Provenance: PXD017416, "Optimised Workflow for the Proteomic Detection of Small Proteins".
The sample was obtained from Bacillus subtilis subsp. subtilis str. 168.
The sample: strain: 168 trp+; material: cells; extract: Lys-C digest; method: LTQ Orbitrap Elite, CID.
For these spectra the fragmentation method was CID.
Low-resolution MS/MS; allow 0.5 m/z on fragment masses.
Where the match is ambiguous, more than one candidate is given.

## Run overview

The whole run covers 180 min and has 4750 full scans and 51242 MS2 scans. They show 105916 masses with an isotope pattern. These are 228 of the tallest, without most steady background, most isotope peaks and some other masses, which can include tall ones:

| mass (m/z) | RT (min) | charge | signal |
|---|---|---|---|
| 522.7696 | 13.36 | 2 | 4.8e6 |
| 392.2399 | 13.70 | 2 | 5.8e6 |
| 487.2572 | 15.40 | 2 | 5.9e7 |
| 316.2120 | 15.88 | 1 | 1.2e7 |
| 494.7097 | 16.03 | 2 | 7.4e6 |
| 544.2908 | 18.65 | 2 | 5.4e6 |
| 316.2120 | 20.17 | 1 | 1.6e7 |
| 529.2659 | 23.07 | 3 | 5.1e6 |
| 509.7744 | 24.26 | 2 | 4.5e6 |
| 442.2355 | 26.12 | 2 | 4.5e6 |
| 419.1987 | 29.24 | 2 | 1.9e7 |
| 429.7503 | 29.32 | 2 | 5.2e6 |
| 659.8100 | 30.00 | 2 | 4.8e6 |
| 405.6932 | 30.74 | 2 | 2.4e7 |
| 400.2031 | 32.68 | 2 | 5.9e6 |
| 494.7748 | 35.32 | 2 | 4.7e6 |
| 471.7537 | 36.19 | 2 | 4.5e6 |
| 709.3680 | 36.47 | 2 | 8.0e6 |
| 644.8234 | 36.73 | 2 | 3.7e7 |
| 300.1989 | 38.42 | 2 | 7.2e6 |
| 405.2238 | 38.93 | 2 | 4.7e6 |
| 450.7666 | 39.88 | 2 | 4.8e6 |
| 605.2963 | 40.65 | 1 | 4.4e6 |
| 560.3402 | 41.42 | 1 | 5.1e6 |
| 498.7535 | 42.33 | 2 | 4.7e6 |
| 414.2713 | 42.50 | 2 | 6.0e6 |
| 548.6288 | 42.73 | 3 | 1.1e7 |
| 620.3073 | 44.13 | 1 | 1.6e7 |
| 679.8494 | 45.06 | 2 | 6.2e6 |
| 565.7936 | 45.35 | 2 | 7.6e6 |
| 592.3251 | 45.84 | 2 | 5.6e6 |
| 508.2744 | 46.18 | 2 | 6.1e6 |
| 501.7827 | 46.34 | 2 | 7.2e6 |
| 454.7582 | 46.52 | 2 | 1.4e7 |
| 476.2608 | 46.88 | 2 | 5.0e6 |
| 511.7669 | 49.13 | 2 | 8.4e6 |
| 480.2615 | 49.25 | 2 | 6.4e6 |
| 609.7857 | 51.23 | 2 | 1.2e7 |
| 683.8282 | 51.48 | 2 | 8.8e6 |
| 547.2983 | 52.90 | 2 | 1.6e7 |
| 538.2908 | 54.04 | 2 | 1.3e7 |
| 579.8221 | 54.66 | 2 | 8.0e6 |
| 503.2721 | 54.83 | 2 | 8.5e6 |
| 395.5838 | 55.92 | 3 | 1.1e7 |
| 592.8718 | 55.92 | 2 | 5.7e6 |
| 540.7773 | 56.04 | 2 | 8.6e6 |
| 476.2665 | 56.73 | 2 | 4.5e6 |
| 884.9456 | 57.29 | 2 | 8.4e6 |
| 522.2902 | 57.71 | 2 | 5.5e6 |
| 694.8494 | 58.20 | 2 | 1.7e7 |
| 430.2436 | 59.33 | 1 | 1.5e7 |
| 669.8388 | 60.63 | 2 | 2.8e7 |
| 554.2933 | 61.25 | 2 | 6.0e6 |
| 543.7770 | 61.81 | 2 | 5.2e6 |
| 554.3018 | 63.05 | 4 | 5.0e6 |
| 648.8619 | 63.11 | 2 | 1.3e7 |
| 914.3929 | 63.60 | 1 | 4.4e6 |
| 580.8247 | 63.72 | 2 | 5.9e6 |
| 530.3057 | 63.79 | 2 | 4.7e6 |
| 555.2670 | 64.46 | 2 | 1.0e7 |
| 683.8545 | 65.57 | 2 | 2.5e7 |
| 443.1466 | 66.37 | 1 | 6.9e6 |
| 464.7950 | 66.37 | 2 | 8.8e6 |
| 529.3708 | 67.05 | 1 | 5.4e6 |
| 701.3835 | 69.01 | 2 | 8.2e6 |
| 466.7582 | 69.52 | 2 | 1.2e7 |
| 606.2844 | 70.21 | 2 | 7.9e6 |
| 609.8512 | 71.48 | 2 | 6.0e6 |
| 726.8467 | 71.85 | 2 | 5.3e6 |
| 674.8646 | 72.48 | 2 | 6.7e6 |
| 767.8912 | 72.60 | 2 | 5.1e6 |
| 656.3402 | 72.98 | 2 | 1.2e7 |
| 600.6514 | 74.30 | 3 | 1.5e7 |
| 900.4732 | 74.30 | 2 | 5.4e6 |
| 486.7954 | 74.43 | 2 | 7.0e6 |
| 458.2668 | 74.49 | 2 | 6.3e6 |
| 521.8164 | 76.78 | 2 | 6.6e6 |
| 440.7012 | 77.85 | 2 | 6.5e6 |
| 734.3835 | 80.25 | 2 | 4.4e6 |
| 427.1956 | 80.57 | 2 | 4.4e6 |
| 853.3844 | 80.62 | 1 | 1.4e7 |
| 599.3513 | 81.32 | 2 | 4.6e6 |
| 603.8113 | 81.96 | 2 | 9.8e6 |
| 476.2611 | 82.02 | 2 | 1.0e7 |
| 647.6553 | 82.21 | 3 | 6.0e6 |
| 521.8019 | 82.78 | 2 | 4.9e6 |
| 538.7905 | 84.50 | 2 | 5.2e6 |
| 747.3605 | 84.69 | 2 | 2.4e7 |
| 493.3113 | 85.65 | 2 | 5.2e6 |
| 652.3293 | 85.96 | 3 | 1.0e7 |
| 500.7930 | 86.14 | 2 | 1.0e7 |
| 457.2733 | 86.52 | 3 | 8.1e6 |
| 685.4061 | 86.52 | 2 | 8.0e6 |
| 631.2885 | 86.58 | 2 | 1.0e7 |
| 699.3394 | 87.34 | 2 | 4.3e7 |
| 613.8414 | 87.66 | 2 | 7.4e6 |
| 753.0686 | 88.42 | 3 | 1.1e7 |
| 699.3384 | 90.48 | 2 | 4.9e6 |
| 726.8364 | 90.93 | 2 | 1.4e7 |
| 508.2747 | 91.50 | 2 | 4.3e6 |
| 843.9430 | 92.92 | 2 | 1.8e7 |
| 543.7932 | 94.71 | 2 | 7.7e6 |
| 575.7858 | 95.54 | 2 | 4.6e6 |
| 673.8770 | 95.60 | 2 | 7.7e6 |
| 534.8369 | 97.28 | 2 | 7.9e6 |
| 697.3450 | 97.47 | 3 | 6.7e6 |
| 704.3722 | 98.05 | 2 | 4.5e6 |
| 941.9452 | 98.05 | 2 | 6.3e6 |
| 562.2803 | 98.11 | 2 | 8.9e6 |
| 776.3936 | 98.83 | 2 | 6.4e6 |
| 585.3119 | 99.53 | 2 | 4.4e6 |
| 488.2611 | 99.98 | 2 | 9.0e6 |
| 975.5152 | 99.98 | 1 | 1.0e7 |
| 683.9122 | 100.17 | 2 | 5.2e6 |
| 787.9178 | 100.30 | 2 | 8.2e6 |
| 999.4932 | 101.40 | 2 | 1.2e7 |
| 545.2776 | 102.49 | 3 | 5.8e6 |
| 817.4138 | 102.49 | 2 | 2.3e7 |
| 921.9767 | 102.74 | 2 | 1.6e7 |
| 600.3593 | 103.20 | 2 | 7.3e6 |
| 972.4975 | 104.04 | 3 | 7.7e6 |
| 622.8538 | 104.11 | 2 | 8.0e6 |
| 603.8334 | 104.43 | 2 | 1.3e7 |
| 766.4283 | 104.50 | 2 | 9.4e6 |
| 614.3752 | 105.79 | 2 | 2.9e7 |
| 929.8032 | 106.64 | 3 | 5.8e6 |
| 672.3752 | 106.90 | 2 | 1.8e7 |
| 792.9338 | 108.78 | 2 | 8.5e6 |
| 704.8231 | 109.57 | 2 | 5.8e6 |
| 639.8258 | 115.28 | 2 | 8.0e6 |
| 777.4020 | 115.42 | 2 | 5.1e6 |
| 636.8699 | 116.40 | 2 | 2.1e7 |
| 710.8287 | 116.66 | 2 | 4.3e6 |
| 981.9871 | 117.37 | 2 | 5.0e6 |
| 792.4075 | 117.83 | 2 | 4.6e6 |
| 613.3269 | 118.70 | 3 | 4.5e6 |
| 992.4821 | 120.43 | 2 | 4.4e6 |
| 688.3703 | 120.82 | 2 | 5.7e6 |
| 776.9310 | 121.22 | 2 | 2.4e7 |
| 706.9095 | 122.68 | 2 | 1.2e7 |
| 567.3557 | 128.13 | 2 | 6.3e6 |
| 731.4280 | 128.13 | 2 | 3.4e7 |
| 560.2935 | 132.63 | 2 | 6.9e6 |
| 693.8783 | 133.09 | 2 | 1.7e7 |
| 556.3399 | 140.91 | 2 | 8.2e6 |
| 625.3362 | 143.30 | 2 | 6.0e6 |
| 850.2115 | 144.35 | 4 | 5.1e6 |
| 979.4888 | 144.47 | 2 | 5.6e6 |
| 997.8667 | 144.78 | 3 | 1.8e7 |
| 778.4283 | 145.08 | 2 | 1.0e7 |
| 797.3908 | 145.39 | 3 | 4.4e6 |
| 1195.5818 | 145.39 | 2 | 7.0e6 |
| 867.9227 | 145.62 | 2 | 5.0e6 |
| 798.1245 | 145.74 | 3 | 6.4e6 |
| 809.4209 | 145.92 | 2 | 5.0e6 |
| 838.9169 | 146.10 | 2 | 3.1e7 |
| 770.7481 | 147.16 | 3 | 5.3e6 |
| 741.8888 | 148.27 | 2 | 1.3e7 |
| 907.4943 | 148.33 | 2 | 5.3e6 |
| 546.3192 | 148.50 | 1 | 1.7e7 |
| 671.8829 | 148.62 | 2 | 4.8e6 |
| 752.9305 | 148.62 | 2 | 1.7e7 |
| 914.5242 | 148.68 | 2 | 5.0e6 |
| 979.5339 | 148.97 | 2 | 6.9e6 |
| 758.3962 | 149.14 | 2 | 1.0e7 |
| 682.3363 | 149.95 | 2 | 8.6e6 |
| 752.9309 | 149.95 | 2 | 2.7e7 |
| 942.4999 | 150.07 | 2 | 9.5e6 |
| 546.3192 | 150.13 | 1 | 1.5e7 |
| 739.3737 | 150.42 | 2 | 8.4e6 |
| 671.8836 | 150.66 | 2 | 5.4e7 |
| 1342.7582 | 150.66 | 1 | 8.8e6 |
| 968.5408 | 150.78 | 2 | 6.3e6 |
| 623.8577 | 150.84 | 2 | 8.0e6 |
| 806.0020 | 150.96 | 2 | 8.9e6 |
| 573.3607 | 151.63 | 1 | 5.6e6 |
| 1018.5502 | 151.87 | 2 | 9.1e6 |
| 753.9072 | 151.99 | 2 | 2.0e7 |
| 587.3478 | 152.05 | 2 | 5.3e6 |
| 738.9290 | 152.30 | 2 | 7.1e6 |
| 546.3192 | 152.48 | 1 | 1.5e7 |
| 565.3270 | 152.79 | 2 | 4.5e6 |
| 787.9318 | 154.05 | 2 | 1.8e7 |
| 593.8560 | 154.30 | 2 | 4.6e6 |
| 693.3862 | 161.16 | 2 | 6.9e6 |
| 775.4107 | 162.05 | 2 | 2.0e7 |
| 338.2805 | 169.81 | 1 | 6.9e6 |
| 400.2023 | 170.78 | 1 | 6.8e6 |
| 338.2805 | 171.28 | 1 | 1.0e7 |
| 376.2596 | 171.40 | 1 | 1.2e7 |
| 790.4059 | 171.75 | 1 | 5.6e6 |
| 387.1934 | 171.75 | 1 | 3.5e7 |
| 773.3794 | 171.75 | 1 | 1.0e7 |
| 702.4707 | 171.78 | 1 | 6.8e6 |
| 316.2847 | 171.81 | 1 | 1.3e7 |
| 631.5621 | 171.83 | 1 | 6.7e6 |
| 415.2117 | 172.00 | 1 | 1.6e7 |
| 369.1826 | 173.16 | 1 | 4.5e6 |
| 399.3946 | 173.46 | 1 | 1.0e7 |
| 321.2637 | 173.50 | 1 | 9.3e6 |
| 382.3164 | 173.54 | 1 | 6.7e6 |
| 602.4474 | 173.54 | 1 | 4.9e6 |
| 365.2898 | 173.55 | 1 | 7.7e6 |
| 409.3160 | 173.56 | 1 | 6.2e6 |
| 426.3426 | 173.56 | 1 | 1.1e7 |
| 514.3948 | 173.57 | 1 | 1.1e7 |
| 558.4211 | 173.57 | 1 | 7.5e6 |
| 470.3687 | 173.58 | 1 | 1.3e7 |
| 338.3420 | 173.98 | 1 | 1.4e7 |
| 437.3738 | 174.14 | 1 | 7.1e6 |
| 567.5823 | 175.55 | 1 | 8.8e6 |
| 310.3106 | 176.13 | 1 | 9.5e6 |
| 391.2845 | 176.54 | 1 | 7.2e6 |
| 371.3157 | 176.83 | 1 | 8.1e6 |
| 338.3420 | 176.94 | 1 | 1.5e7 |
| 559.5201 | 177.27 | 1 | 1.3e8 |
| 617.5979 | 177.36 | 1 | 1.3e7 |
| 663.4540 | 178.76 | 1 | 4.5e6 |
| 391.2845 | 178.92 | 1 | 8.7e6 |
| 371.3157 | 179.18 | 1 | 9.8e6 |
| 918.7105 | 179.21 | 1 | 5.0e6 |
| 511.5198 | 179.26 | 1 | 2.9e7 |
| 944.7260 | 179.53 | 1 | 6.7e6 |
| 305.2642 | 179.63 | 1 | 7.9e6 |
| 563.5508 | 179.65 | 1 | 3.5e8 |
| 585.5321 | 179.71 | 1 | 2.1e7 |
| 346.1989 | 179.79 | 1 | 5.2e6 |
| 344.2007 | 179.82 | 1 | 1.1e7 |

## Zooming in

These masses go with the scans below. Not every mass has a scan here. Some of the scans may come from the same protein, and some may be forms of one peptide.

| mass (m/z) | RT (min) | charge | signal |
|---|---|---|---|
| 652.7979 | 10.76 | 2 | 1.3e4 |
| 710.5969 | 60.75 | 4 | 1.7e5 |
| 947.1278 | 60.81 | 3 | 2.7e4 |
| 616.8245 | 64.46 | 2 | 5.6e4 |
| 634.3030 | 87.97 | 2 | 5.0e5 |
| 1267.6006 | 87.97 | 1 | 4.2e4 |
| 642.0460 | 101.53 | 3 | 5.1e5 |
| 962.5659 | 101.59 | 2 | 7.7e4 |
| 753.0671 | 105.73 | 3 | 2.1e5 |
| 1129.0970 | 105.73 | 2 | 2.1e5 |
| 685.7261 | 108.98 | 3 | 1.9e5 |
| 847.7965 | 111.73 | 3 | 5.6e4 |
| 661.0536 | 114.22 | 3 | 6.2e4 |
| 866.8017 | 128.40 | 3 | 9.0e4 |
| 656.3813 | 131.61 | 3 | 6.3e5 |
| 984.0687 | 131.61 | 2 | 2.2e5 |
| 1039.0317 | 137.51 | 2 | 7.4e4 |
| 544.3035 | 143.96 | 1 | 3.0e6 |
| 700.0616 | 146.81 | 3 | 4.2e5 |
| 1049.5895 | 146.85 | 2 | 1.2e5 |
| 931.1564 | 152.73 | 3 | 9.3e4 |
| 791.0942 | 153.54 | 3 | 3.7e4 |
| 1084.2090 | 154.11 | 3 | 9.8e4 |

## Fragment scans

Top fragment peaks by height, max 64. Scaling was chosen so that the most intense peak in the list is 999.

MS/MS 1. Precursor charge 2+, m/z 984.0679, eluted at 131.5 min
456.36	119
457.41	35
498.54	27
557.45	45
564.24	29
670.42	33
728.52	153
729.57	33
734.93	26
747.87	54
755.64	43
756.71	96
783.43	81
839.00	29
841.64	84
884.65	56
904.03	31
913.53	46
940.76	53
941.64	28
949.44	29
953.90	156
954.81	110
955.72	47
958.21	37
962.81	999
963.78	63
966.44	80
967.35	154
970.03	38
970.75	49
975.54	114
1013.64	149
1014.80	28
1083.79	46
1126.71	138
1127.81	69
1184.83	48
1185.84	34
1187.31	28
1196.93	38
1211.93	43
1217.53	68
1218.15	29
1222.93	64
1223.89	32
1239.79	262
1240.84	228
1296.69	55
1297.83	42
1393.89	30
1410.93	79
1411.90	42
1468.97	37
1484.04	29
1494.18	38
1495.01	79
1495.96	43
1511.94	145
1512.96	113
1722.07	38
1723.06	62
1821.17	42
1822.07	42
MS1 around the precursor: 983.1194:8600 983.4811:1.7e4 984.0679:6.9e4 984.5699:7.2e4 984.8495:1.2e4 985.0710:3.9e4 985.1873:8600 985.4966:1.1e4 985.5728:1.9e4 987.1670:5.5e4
ID: [Carbamyl]-VRVANSITELIGNTPIVK
Certainty: 60%
From: Cysteine synthase (cysK, P37887), if the peptide is right
Labelled peaks:
456.36 → y4
557.45 → y5
728.52 → y7
841.64 → y8
1083.79 → y10
1184.83 → y11
670.42 → b6
783.43 → b7
884.65 → b8
1013.64 → b9
1126.71 → b10
1239.79 → b11
1296.69 → b12
1410.93 → b13
1511.94 → b14
756.71 → b14++
1722.07 → b16
1821.17 → b17
1393.89 → b13-NH3
1495.01 → b14-NH3
755.64 → a7
457.41 → y4 13C
729.57 → y7 13C
1014.80 → b9 13C
1127.81 → b10 13C
1185.84 → y11 13C
1240.84 → b11 13C
1411.90 → b13 13C
1495.96 → b14-NH3 13C
1512.96 → b14 13C
1822.07 → b17 13C

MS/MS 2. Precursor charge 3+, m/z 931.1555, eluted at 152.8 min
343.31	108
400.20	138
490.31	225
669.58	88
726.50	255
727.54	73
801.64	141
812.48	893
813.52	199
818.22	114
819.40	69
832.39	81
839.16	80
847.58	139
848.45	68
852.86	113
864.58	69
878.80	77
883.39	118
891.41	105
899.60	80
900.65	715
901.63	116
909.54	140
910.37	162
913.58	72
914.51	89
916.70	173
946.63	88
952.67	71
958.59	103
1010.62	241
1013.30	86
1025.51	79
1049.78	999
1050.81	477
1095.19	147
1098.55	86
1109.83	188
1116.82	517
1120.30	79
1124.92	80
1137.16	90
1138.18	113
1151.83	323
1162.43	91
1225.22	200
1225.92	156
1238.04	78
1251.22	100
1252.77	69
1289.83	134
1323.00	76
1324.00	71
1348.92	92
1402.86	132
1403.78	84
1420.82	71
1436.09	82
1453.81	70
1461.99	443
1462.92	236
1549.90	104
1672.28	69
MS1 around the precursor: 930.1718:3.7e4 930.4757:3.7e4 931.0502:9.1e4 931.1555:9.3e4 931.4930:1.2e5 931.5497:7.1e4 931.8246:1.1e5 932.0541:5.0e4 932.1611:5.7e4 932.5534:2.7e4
ID: [Carbamidomethyl]-IQGIGAGFVPDILNTEVYDEIFPVK
Certainty: 25%
From: Cysteine synthase (cysK, P37887), if the peptide is right
Labelled peaks:
343.31 → y3
490.31 → y4
847.58 → y7
1010.62 → y8
1109.83 → y9
1453.81 → y12
946.63 → y16++
1098.55 → y19++
1162.43 → y21++
801.64 → b8
900.65 → b9
1225.92 → b12
891.41 → b17++
1095.19 → b20++
1151.83 → b21++
1225.22 → b22++
1549.90 → y13-NH3
1124.92 → y20-H2O++
848.45 → y7 13C
901.63 → b9 13C

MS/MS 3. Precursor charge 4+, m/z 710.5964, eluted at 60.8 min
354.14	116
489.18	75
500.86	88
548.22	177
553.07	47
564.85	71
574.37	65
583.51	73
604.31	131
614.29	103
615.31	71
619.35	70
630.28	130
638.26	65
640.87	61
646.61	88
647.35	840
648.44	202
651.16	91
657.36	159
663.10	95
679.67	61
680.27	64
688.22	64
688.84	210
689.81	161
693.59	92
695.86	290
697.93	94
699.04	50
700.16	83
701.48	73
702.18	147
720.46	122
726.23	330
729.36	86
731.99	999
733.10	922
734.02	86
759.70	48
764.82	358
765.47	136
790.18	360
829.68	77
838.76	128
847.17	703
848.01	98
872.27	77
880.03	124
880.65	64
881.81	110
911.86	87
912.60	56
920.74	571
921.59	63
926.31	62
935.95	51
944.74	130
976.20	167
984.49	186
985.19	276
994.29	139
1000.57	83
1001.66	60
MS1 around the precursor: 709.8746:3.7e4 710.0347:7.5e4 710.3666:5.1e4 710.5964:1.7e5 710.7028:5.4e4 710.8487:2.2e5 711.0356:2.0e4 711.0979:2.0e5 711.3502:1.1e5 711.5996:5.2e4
ID: [Carbamyl]-HGYFVPQQFNNPSNPEIHRQTTGK
Certainty: 30%
From: Cysteine synthase (cysK, P37887), if the peptide is right
Labelled peaks:
640.87 → y11++
790.18 → y14++
847.17 → y15++
920.74 → y16++
614.29 → y16+++
984.49 → y17++
731.99 → y19+++
764.82 → y20+++
548.22 → b4
647.35 → b5
872.27 → b7
1000.57 → b8
500.86 → b8++
574.37 → b9++
648.44 → b5 13C
1001.66 → b8 13C

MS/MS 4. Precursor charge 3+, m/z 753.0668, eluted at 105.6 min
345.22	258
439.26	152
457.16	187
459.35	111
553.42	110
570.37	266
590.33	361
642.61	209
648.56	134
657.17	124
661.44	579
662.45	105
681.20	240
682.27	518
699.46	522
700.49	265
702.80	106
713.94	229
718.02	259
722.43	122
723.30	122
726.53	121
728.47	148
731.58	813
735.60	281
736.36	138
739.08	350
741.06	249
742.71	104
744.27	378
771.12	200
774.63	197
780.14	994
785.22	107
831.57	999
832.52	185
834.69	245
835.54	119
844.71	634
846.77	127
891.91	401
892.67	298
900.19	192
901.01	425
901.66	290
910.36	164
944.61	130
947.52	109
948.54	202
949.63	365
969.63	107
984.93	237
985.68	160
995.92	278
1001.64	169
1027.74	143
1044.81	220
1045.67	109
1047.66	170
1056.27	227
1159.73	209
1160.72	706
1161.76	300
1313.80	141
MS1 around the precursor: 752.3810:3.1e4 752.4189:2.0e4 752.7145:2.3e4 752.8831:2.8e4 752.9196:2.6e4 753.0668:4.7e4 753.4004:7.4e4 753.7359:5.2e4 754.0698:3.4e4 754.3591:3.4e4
ID: AGNTIIEPTSGNTGIGLAMVAAAK
Certainty: 99%
From: Cysteine synthase (cysK, P37887)
Labelled peaks:
459.35 → y5
590.33 → y6
661.44 → y7
774.63 → y8
831.57 → y9
944.61 → y10
1001.64 → y11
681.20 → y15++
731.58 → y16++
780.14 → y17++
844.71 → y18++
901.01 → y19++
457.16 → b5
570.37 → b6
699.46 → b7
1313.80 → b14
713.94 → b15++
742.71 → b16++
834.69 → b18++
900.19 → b19++
949.63 → b20++
771.12 → y17-H2O++
439.26 → b5-H2O
648.56 → b14-H2O++
1056.27 → b23++ or y22-H2O++
662.45 → y7 13C
700.49 → b7 13C
832.52 → y9 13C

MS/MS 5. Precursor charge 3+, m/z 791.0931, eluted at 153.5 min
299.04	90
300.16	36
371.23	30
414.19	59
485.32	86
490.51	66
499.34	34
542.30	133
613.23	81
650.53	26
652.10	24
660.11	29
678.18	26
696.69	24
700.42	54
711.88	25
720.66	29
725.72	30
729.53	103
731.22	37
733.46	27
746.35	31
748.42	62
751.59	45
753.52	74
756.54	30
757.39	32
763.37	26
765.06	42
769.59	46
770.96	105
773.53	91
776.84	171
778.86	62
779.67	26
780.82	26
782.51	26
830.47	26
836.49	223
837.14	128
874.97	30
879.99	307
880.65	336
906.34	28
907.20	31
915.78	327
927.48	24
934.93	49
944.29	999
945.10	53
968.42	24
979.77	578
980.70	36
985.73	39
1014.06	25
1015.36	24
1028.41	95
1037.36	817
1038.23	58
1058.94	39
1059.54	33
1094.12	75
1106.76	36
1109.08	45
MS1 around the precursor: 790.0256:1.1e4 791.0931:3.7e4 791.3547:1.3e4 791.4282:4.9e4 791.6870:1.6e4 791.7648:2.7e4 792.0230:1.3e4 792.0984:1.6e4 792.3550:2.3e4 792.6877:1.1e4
ID: [Carbamyl]-AALDAGASC[Carbamidomethyl]LAVAILDEAISLRK
Certainty: 40%
From: Alanine racemase 1 (alr1, P10725), if the peptide is right
Labelled peaks:
756.54 → y14++
836.49 → y15++
879.99 → y16++
915.78 → y17++
944.29 → y18++
979.77 → y19++
1037.36 → y20++
729.53 → y21+++
299.04 → b3
414.19 → b4
542.30 → b6
613.23 → b7
700.42 → b8
485.32 → b5 or y4-H2O
1028.41 → y20-H2O++ or y20-NH3++

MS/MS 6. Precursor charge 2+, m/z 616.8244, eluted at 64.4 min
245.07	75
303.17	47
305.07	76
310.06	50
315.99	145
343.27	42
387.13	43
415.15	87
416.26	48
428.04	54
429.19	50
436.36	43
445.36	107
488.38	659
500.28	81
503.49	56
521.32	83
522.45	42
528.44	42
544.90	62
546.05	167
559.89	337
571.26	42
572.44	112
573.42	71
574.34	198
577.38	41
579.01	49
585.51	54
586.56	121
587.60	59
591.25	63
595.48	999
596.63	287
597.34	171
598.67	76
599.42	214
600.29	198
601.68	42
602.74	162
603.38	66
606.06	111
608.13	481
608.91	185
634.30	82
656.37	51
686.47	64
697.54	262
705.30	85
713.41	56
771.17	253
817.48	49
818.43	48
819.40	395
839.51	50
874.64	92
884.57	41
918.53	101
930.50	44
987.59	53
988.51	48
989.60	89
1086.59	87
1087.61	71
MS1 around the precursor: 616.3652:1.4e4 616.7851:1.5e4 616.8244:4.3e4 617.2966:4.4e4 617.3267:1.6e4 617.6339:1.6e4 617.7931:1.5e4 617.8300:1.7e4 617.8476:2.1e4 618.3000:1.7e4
ID: [Carbamyl]-VDTGMNRLGVK
Certainty: 85%
From: Alanine racemase 1 (alr1, P10725)
Labelled peaks:
303.17 → y3
572.44 → y5
686.47 → y6
874.64 → y8
488.38 → y9++
546.05 → y10++
930.50 → b8
987.59 → b9
1086.59 → b10
608.13 → parent-H2O++
1087.61 → b10 13C

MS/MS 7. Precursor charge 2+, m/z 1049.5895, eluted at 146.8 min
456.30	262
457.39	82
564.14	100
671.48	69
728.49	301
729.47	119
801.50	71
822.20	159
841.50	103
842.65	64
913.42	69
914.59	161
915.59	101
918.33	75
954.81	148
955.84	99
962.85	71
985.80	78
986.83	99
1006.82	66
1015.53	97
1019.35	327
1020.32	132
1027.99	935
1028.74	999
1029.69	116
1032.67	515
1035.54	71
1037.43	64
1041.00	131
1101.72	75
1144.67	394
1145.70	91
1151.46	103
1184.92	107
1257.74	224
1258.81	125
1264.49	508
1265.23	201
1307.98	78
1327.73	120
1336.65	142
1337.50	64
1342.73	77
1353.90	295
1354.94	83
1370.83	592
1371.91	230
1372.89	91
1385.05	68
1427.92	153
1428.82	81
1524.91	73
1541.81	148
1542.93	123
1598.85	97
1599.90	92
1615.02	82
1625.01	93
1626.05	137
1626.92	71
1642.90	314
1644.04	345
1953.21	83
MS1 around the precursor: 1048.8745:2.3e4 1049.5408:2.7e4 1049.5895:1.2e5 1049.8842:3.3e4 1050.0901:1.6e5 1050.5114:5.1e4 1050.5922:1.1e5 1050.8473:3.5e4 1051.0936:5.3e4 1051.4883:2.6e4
ID: [Carbamyl]-MVRVANSITELIGNTPIVK
Certainty: 75%
From: Cysteine synthase (cysK, P37887), if the peptide is right
Labelled peaks:
456.30 → y4
671.48 → y6
728.49 → y7
841.50 → y8
954.81 → y9
1184.92 → y11
1385.05 → y13
913.42 → y17++
962.85 → y18++
801.50 → b7
914.59 → b8
1015.53 → b9
1144.67 → b10
1257.74 → b11
1370.83 → b12
1427.92 → b13
1541.81 → b14
1642.90 → b15
822.20 → b15++
1524.91 → b14-NH3
1625.01 → b15-H2O
1342.73 → a12
1041.00 → parent-H2O++
457.39 → y4 13C
729.47 → y7 13C
842.65 → y8 13C
915.59 → b8 13C
955.84 → y9 13C
1145.70 → b10 13C
1258.81 → b11 13C
1371.91 → b12 13C
1428.82 → b13 13C
1542.93 → b14 13C
1644.04 → b15 13C

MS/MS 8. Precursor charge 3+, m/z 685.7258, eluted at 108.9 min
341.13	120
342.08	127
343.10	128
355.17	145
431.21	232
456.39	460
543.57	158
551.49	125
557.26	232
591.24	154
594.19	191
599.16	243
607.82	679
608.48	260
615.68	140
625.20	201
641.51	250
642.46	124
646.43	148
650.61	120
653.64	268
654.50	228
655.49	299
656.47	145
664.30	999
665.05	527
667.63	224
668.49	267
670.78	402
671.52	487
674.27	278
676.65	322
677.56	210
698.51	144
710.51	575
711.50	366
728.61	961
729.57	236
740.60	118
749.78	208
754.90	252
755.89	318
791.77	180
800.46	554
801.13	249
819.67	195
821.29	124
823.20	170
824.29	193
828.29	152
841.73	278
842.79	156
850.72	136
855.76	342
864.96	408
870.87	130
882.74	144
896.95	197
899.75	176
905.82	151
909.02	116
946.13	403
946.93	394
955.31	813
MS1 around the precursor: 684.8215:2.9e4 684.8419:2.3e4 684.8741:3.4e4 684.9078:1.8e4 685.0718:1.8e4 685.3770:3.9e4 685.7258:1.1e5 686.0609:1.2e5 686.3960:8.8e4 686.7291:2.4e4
ID: MVRVANSITELIGNTPIVK
Certainty: 99%
From: Cysteine synthase (cysK, P37887)
Labelled peaks:
456.39 → y4
728.61 → y7
841.73 → y8
551.49 → b10++
607.82 → b11++
664.30 → b12++
800.46 → b15++
905.82 → b17++
955.31 → b18++
671.52 → y6 or b6
729.57 → y7 13C
842.79 → y8 13C

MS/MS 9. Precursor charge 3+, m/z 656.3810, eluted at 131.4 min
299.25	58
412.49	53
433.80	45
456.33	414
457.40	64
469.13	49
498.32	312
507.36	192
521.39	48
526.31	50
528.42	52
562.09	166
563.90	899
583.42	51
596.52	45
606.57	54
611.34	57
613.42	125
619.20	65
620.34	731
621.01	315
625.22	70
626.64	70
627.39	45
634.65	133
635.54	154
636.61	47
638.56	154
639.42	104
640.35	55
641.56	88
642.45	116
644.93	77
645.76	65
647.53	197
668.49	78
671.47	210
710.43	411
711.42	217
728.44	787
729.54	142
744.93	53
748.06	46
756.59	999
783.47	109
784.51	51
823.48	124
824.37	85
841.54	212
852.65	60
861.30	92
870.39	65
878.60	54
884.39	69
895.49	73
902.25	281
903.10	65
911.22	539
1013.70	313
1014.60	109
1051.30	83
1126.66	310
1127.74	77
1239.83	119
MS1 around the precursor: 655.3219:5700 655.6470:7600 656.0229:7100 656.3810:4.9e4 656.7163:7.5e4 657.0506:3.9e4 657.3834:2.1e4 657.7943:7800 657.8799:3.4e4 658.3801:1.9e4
Against scan 8, the neutral mass is about 88.03 Da lighter. Recurring here: that scan's y4, y7 and y8. Moved by the same mass, divided by the ion's charge: scan 8's b10++ to 507.36 (b9++ here), b11++ to 563.90 (b10++ here), b12++ to 620.34 (b11++ here), b15++ to 756.59 (b14++ here), b18++ to 911.22 (b17++ here).
ID: [Carbamyl]-VRVANSITELIGNTPIVK
Certainty: 75%
From: Cysteine synthase (cysK, P37887), if the peptide is right
Labelled peaks:
456.33 → y4
671.47 → y6
728.44 → y7
841.54 → y8
299.25 → b2
583.42 → b5
783.47 → b7
884.39 → b8
1013.70 → b9
507.36 → b9++
1126.66 → b10
563.90 → b10++
1239.83 → b11
620.34 → b11++
756.59 → b14++
911.22 → b17++
710.43 → y7-H2O
823.48 → y8-H2O
498.32 → b9-H2O++
611.34 → b11-H2O++
852.65 → b16-H2O++
902.25 → b17-H2O++
642.45 → a6
457.40 → y4 13C
729.54 → y7 13C
784.51 → b7 13C
824.37 → y8-H2O 13C
1014.60 → b9 13C
1127.74 → b10 13C

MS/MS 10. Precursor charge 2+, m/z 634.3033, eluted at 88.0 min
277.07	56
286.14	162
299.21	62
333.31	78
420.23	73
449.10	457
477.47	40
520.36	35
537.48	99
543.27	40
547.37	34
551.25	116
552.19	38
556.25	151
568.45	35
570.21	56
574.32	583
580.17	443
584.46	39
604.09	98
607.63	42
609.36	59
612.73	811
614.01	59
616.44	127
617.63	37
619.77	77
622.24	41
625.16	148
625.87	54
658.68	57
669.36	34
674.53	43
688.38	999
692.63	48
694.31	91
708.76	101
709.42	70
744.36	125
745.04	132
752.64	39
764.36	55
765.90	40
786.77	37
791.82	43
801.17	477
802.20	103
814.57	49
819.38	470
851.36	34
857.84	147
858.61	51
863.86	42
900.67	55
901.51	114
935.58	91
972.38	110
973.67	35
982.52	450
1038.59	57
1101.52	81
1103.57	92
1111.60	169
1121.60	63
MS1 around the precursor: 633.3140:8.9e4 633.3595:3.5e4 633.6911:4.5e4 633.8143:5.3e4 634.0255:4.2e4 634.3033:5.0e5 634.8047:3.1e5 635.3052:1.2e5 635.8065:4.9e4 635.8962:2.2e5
ID: [Carbamyl]-LEYMNPGSSVK
Certainty: 90%
From: Cysteine synthase (cysK, P37887)
Labelled peaks:
333.31 → y3
420.23 → y4
477.47 → y5
574.32 → y6
688.38 → y7
819.38 → y8
982.52 → y9
1111.60 → y10
286.14 → b2
449.10 → b3
580.17 → b4
694.31 → b5
935.58 → b8
1121.60 → b10
1103.57 → b10-H2O
556.25 → y10++ or y6-H2O
625.16 → parent-H2O++

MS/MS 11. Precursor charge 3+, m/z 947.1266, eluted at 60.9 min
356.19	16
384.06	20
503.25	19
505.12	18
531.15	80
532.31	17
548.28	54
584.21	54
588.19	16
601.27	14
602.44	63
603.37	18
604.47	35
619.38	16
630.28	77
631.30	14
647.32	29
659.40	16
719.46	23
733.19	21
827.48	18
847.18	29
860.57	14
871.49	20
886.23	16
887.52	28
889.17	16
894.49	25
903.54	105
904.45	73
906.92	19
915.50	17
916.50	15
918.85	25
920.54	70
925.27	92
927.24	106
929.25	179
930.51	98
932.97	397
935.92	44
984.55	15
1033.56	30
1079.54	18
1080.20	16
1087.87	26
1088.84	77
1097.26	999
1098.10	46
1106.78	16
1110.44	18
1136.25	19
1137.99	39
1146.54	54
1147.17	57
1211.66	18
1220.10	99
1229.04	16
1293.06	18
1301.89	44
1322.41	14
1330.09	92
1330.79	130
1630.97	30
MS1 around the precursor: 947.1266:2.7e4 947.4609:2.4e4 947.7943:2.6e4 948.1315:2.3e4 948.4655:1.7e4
ID: [Carbamyl]-HGYFVPQQFNNPSNPEIHRQTTGK
Certainty: 85%
From: Cysteine synthase (cysK, P37887)
Labelled peaks:
733.19 → y13++
847.18 → y15++
920.54 → y16++
1097.26 → y19++
1146.54 → y20++
1220.10 → y21++
1301.89 → y22++
1330.09 → y23++
548.28 → b4
647.32 → b5
531.15 → b4-NH3
532.31 → b4-NH3 13C

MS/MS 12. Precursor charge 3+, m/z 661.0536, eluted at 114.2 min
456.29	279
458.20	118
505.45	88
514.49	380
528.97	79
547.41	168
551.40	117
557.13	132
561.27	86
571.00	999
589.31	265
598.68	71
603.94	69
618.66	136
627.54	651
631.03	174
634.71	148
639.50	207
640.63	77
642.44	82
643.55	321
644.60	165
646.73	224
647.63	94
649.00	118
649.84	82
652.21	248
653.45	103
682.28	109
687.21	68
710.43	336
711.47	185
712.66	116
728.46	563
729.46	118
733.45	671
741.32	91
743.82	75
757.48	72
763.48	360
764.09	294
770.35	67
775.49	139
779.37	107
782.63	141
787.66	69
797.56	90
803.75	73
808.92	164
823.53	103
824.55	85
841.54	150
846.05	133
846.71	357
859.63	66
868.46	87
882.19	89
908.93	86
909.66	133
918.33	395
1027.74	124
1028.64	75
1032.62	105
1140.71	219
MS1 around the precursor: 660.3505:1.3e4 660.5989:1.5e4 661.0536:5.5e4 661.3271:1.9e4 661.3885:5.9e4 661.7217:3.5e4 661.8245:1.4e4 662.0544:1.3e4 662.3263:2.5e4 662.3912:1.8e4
ID: unknown

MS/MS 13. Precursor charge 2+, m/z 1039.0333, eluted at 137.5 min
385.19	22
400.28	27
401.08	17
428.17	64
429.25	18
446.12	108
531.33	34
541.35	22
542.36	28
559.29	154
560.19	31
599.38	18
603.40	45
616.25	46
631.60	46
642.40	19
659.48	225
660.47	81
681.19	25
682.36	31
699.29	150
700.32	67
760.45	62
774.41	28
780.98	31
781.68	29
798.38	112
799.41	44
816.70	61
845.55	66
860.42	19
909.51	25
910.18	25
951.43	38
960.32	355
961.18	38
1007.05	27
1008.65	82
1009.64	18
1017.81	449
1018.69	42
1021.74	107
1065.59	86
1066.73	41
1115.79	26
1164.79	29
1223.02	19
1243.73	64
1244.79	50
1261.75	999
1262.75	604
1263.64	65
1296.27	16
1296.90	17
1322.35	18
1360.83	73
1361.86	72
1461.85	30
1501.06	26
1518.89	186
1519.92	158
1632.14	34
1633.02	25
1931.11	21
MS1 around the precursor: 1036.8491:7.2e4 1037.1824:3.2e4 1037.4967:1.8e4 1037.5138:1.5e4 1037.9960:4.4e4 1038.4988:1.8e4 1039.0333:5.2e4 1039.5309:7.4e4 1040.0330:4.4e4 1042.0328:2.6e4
ID: [Carbamyl]-DTWIGTVPVGYADGWLRK
Certainty: 80%
From: Alanine racemase 1 (alr1, P10725), if the peptide is right
Labelled peaks:
659.48 → y5
774.41 → y6
845.55 → y7
1008.65 → y8
1065.59 → y9
1164.79 → y10
1261.75 → y11
631.60 → y11++
1360.83 → y12
681.19 → y12++
1461.85 → y13
1518.89 → y14
816.70 → y15++
909.51 → y16++
960.32 → y17++
446.12 → b3
559.29 → b4
616.25 → b5
1931.11 → b17
642.40 → y5-NH3
1243.73 → y11-H2O
428.17 → b3-H2O
541.35 → b4-H2O
699.29 → b6-H2O
798.38 → b7-H2O
531.33 → a4
560.19 → b4 13C
660.47 → y5 13C
700.32 → b6-H2O 13C
1009.64 → y8 13C
1066.73 → y9 13C
1262.75 → y11 13C
1361.86 → y12 13C
1519.92 → y14 13C

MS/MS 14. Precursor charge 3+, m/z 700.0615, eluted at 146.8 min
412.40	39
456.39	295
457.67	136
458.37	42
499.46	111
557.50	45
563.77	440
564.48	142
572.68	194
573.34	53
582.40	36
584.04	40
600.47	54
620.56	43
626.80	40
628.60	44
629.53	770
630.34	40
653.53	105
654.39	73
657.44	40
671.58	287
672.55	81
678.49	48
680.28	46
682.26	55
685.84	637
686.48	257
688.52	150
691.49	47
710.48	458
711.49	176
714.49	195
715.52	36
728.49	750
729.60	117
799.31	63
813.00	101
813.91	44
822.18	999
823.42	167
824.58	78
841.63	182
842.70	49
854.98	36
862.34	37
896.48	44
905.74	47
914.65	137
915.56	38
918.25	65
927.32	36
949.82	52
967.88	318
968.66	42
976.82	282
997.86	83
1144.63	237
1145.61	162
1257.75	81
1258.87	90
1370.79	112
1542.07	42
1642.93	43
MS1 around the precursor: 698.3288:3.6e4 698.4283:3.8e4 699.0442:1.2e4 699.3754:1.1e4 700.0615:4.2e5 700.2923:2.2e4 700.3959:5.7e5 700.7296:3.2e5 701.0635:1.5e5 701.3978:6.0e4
Relative to scan 8, the neutral mass is about 43.01 Da heavier. Shared peaks include scan 8's y4, y7 and y8. Moved by the same mass, divided by the ion's charge: scan 8's b10++ to 572.68, b11++ to 629.53, b12++ to 685.84, b15++ to 822.18, b17++ to 927.32.
ID: [Carbamyl]-MVRVANSITELIGNTPIVK
Certainty: 85%
From: Cysteine synthase (cysK, P37887)
Labelled peaks:
456.39 → y4
557.50 → y5
671.58 → y6
728.49 → y7
841.63 → y8
600.47 → b5
914.65 → b8
1144.63 → b10
572.68 → b10++
1257.75 → b11
629.53 → b11++
1370.79 → b12
685.84 → b12++
1642.93 → b15
822.18 → b15++
927.32 → b17++
976.82 → b18++
653.53 → y6-H2O
710.48 → y7-H2O
584.04 → y11-H2O++
582.40 → b5-H2O
896.48 → b8-H2O
499.46 → b9-H2O++
563.77 → b10-H2O++
620.56 → b11-H2O++
813.00 → b15-H2O++
918.25 → b17-H2O++
967.88 → b18-H2O++
714.49 → b6 or b13++
672.55 → y6 13C
729.60 → y7 13C
842.70 → y8 13C
915.56 → b8 13C
1145.61 → b10 13C

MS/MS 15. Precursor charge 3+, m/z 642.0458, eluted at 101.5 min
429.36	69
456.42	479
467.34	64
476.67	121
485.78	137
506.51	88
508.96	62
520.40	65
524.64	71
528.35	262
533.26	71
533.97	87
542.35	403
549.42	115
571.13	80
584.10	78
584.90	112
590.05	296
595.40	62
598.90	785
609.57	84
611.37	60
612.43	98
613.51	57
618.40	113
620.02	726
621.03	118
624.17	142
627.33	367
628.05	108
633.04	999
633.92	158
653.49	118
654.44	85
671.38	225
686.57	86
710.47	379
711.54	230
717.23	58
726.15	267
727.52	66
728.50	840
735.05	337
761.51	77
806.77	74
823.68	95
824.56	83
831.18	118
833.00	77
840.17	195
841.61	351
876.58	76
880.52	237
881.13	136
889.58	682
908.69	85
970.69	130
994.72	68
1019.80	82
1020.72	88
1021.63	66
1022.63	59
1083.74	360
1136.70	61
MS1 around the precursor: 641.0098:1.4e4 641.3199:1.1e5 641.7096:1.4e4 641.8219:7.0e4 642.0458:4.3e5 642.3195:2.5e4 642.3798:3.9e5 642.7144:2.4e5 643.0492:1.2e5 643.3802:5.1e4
Compared with scan 8, this peptide measures about 131.04 Da lighter. Recurring here: that scan's y4 and y7. Moved by the same mass, divided by the ion's charge: scan 8's b10++ to 485.78 (b9++ here), b12++ to 598.90 (b11++ here), b15++ to 735.05 (b14++ here), b17++ to 840.17 (b16++ here), b18++ to 889.58 (b17++ here).
ID: VRVANSITELIGNTPIVK
Certainty: 99%
From: Cysteine synthase (cysK, P37887)
Labelled peaks:
456.42 → y4
671.38 → y6
728.50 → y7
970.69 → b9
485.78 → b9++
598.90 → b11++
735.05 → b14++
840.17 → b16++
889.58 → b17++
653.49 → y6-H2O
710.47 → y7-H2O
584.10 → y11-H2O++
590.05 → b11-H2O++
726.15 → b14-H2O++
831.18 → b16-H2O++
542.35 → b10++ or y10++
627.33 → b12++ or b6
841.61 → y8 or b8
1083.74 → y10 or b10

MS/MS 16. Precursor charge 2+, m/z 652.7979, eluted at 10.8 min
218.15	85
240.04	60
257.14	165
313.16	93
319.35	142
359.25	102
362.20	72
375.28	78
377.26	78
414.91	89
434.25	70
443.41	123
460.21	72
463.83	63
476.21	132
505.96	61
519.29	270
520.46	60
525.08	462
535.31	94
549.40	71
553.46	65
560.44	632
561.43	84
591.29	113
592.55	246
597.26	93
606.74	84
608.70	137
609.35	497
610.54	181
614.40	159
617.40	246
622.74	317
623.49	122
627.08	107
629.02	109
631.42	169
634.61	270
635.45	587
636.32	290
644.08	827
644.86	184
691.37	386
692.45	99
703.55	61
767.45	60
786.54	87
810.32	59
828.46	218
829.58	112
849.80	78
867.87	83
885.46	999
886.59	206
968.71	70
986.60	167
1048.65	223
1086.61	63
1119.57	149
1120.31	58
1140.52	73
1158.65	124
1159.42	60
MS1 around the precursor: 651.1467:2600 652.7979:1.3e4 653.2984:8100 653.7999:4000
ID: ANAYGHGDAETAK
Certainty: 99%
From: Alanine racemase 1 (alr1, P10725)
Labelled peaks:
218.15 → y2
319.35 → y3
519.29 → y5
634.61 → y6
691.37 → y7
828.46 → y8
414.91 → y8++
885.46 → y9
443.41 → y9++
1048.65 → y10
525.08 → y10++
1119.57 → y11
560.44 → y11++
257.14 → b3
614.40 → b6
786.54 → b8
986.60 → b10
1158.65 → b12
810.32 → y8-H2O
434.25 → y9-H2O++
240.04 → b3-NH3
460.21 → b5-NH3
597.26 → b6-NH3
1140.52 → b12-H2O
617.40 → y12++ or y6-NH3
644.08 → parent-H2O++
520.46 → y5 13C
692.45 → y7 13C
829.58 → y8 13C
886.59 → y9 13C

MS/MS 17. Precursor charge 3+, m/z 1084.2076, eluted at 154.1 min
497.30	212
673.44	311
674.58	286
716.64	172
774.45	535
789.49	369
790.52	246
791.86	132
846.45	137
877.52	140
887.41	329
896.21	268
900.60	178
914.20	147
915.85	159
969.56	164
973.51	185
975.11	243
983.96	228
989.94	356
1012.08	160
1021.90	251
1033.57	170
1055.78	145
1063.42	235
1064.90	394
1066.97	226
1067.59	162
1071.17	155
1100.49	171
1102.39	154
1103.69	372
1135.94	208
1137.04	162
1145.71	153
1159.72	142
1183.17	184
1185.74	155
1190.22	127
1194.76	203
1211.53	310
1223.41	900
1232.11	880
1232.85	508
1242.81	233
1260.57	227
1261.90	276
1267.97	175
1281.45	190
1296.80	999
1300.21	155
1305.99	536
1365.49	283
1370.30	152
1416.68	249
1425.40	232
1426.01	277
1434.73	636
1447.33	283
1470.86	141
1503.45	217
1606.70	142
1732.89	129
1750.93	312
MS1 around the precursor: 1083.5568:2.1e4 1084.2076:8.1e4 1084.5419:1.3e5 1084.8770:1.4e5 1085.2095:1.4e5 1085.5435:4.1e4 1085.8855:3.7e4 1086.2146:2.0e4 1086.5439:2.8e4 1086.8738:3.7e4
ID: [Carbamyl]-EIVEQFGDDQLDAFVAGIGTGGTITGAGEVLK
Certainty: 40%
From: Cysteine synthase (cysK, P37887), if the peptide is right
Labelled peaks:
673.44 → y7
774.45 → y8
887.41 → y9
1102.39 → y12
1260.57 → y14
1145.71 → y24++
1232.11 → y26++
789.49 → b6
846.45 → b7
1103.69 → b21++
1185.74 → y13-H2O
1732.89 → b15-NH3

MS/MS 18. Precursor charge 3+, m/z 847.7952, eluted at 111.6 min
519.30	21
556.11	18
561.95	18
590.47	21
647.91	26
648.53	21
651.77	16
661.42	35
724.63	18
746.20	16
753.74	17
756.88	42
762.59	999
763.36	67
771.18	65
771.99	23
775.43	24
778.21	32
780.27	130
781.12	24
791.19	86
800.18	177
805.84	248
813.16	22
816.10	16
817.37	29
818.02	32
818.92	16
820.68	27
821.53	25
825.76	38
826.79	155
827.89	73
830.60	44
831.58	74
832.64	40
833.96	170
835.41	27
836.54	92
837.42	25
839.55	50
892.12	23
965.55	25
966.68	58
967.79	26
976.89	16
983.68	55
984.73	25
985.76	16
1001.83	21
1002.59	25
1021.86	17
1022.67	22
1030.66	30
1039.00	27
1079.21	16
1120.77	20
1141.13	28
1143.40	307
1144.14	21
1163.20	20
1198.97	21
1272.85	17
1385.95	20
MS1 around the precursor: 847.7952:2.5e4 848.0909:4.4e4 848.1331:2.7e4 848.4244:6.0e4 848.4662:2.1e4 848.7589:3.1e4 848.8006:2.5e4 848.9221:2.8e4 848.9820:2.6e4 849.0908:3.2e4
ID: [Carbamyl]-LKAGNTIIEPTSGNTGIGLAMVAAAK
Certainty: 30%
From: Cysteine synthase (cysK, P37887), if the peptide is right
Labelled peaks:
590.47 → y6
661.42 → y7
831.58 → y9
1001.83 → y11
780.27 → y17++
836.54 → b8-H2O
966.68 → b9-NH3
826.79 → a8
832.64 → y9 13C
837.42 → b8-H2O 13C
967.79 → b9-NH3 13C

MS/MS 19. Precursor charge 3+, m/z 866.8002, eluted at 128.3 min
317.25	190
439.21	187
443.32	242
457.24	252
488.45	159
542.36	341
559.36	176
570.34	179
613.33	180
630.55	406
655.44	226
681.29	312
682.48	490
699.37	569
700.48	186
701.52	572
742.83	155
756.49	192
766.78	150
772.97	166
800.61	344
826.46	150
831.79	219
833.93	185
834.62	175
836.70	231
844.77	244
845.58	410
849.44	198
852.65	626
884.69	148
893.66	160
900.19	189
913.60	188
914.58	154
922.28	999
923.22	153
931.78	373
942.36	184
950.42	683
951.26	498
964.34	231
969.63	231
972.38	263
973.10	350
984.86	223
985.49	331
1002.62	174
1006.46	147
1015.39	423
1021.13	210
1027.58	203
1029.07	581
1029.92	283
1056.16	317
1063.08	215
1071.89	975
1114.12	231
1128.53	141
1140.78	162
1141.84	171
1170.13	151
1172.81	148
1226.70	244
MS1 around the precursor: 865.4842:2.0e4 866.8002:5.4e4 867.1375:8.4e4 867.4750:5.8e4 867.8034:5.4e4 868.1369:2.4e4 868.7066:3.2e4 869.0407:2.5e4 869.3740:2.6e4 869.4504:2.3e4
Relative to scan 4, the neutral mass is about 341.20 Da heavier. The peaks in common include scan 4's b5, b6, b7, b16++, b18++ and b19++. Moved by the same mass, divided by the ion's charge: that scan's y5 to 800.61 (y8 here), y6 to 931.78 (y9 here), y7 to 1002.62 (y10 here), y9 to 1172.81 (y12 here), y17++ to 950.42 (y20++ here).
ID: AGNTIIEPTSGNTGIGLAMVAAAK[Carbamyl]GLK
Certainty: 90%
From: Cysteine synthase (cysK, P37887)
Labelled peaks:
317.25 → y3
488.45 → y4
559.36 → y5
630.55 → y6
701.52 → y7
800.61 → y8
931.78 → y9
1002.62 → y10
1172.81 → y12
950.42 → y20++
1015.39 → y21++
1071.89 → y22++
1128.53 → y23++
457.24 → b5
570.34 → b6
699.37 → b7
742.83 → b16++
834.62 → b18++
900.19 → b19++
985.49 → b21++
1056.16 → b23++
1141.84 → b24++
913.60 → y9-H2O
1226.70 → b26++ or y25-H2O++
700.48 → b7 13C

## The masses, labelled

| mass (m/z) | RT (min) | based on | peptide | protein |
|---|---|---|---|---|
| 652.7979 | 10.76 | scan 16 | ANAYGHGDAETAK | alr1 |
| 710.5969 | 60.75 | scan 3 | [Carbamyl]-HGYFVPQQFNNPSNPEIHRQTTGK (only a guess) | cysK, if the peptide is right |
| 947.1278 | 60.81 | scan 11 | [Carbamyl]-HGYFVPQQFNNPSNPEIHRQTTGK | cysK |
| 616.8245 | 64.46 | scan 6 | [Carbamyl]-VDTGMNRLGVK | alr1 |
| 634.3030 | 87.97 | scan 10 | [Carbamyl]-LEYMNPGSSVK | cysK |
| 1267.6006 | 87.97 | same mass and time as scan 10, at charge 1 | [Carbamyl]-LEYMNPGSSVK | cysK |
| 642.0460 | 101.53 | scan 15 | VRVANSITELIGNTPIVK | cysK |
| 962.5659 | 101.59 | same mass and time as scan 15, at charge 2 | VRVANSITELIGNTPIVK | cysK |
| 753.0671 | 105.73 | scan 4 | AGNTIIEPTSGNTGIGLAMVAAAK | cysK |
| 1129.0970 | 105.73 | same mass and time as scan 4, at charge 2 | AGNTIIEPTSGNTGIGLAMVAAAK | cysK |
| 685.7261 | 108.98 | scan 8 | MVRVANSITELIGNTPIVK | cysK |
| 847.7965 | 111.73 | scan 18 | [Carbamyl]-LKAGNTIIEPTSGNTGIGLAMVAAAK (only a guess) | cysK, if the peptide is right |
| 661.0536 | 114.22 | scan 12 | not assigned | - |
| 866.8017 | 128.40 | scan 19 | AGNTIIEPTSGNTGIGLAMVAAAK[Carbamyl]GLK | cysK |
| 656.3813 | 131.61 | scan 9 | [Carbamyl]-VRVANSITELIGNTPIVK (uncertain) | cysK, if the peptide is right |
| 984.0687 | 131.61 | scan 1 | [Carbamyl]-VRVANSITELIGNTPIVK (uncertain) | cysK, if the peptide is right |
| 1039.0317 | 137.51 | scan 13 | [Carbamyl]-DTWIGTVPVGYADGWLRK (uncertain) | alr1, if the peptide is right |
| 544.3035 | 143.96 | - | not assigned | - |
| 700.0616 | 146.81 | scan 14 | [Carbamyl]-MVRVANSITELIGNTPIVK | cysK |
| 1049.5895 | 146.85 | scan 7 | [Carbamyl]-MVRVANSITELIGNTPIVK (uncertain) | cysK, if the peptide is right |
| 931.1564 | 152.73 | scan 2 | [Carbamidomethyl]-IQGIGAGFVPDILNTEVYDEIFPVK (only a guess) | cysK, if the peptide is right |
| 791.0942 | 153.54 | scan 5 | [Carbamyl]-AALDAGASC[Carbamidomethyl]LAVAILDEAISLRK (only a guess) | alr1, if the peptide is right |
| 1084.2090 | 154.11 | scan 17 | [Carbamyl]-EIVEQFGDDQLDAFVAGIGTGGTITGAGEVLK (only a guess) | cysK, if the peptide is right |

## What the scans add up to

- Scans 4, 8, 10, 11, 14, 15 and 19: 6 peptides of Cysteine synthase (cysK, P37887). These scans cover residues 1-19, 35-45, 64-90 and 137-160 of its 308 residues. Scans 1, 2, 3, 7, 9, 17 and 18 may belong here too.
- Scans 6 and 16: 2 peptides of Alanine racemase 1 (alr1, P10725). These scans cover residues 42-54 and 131-141 of its 389 residues. Scans 5 and 13 may belong here too.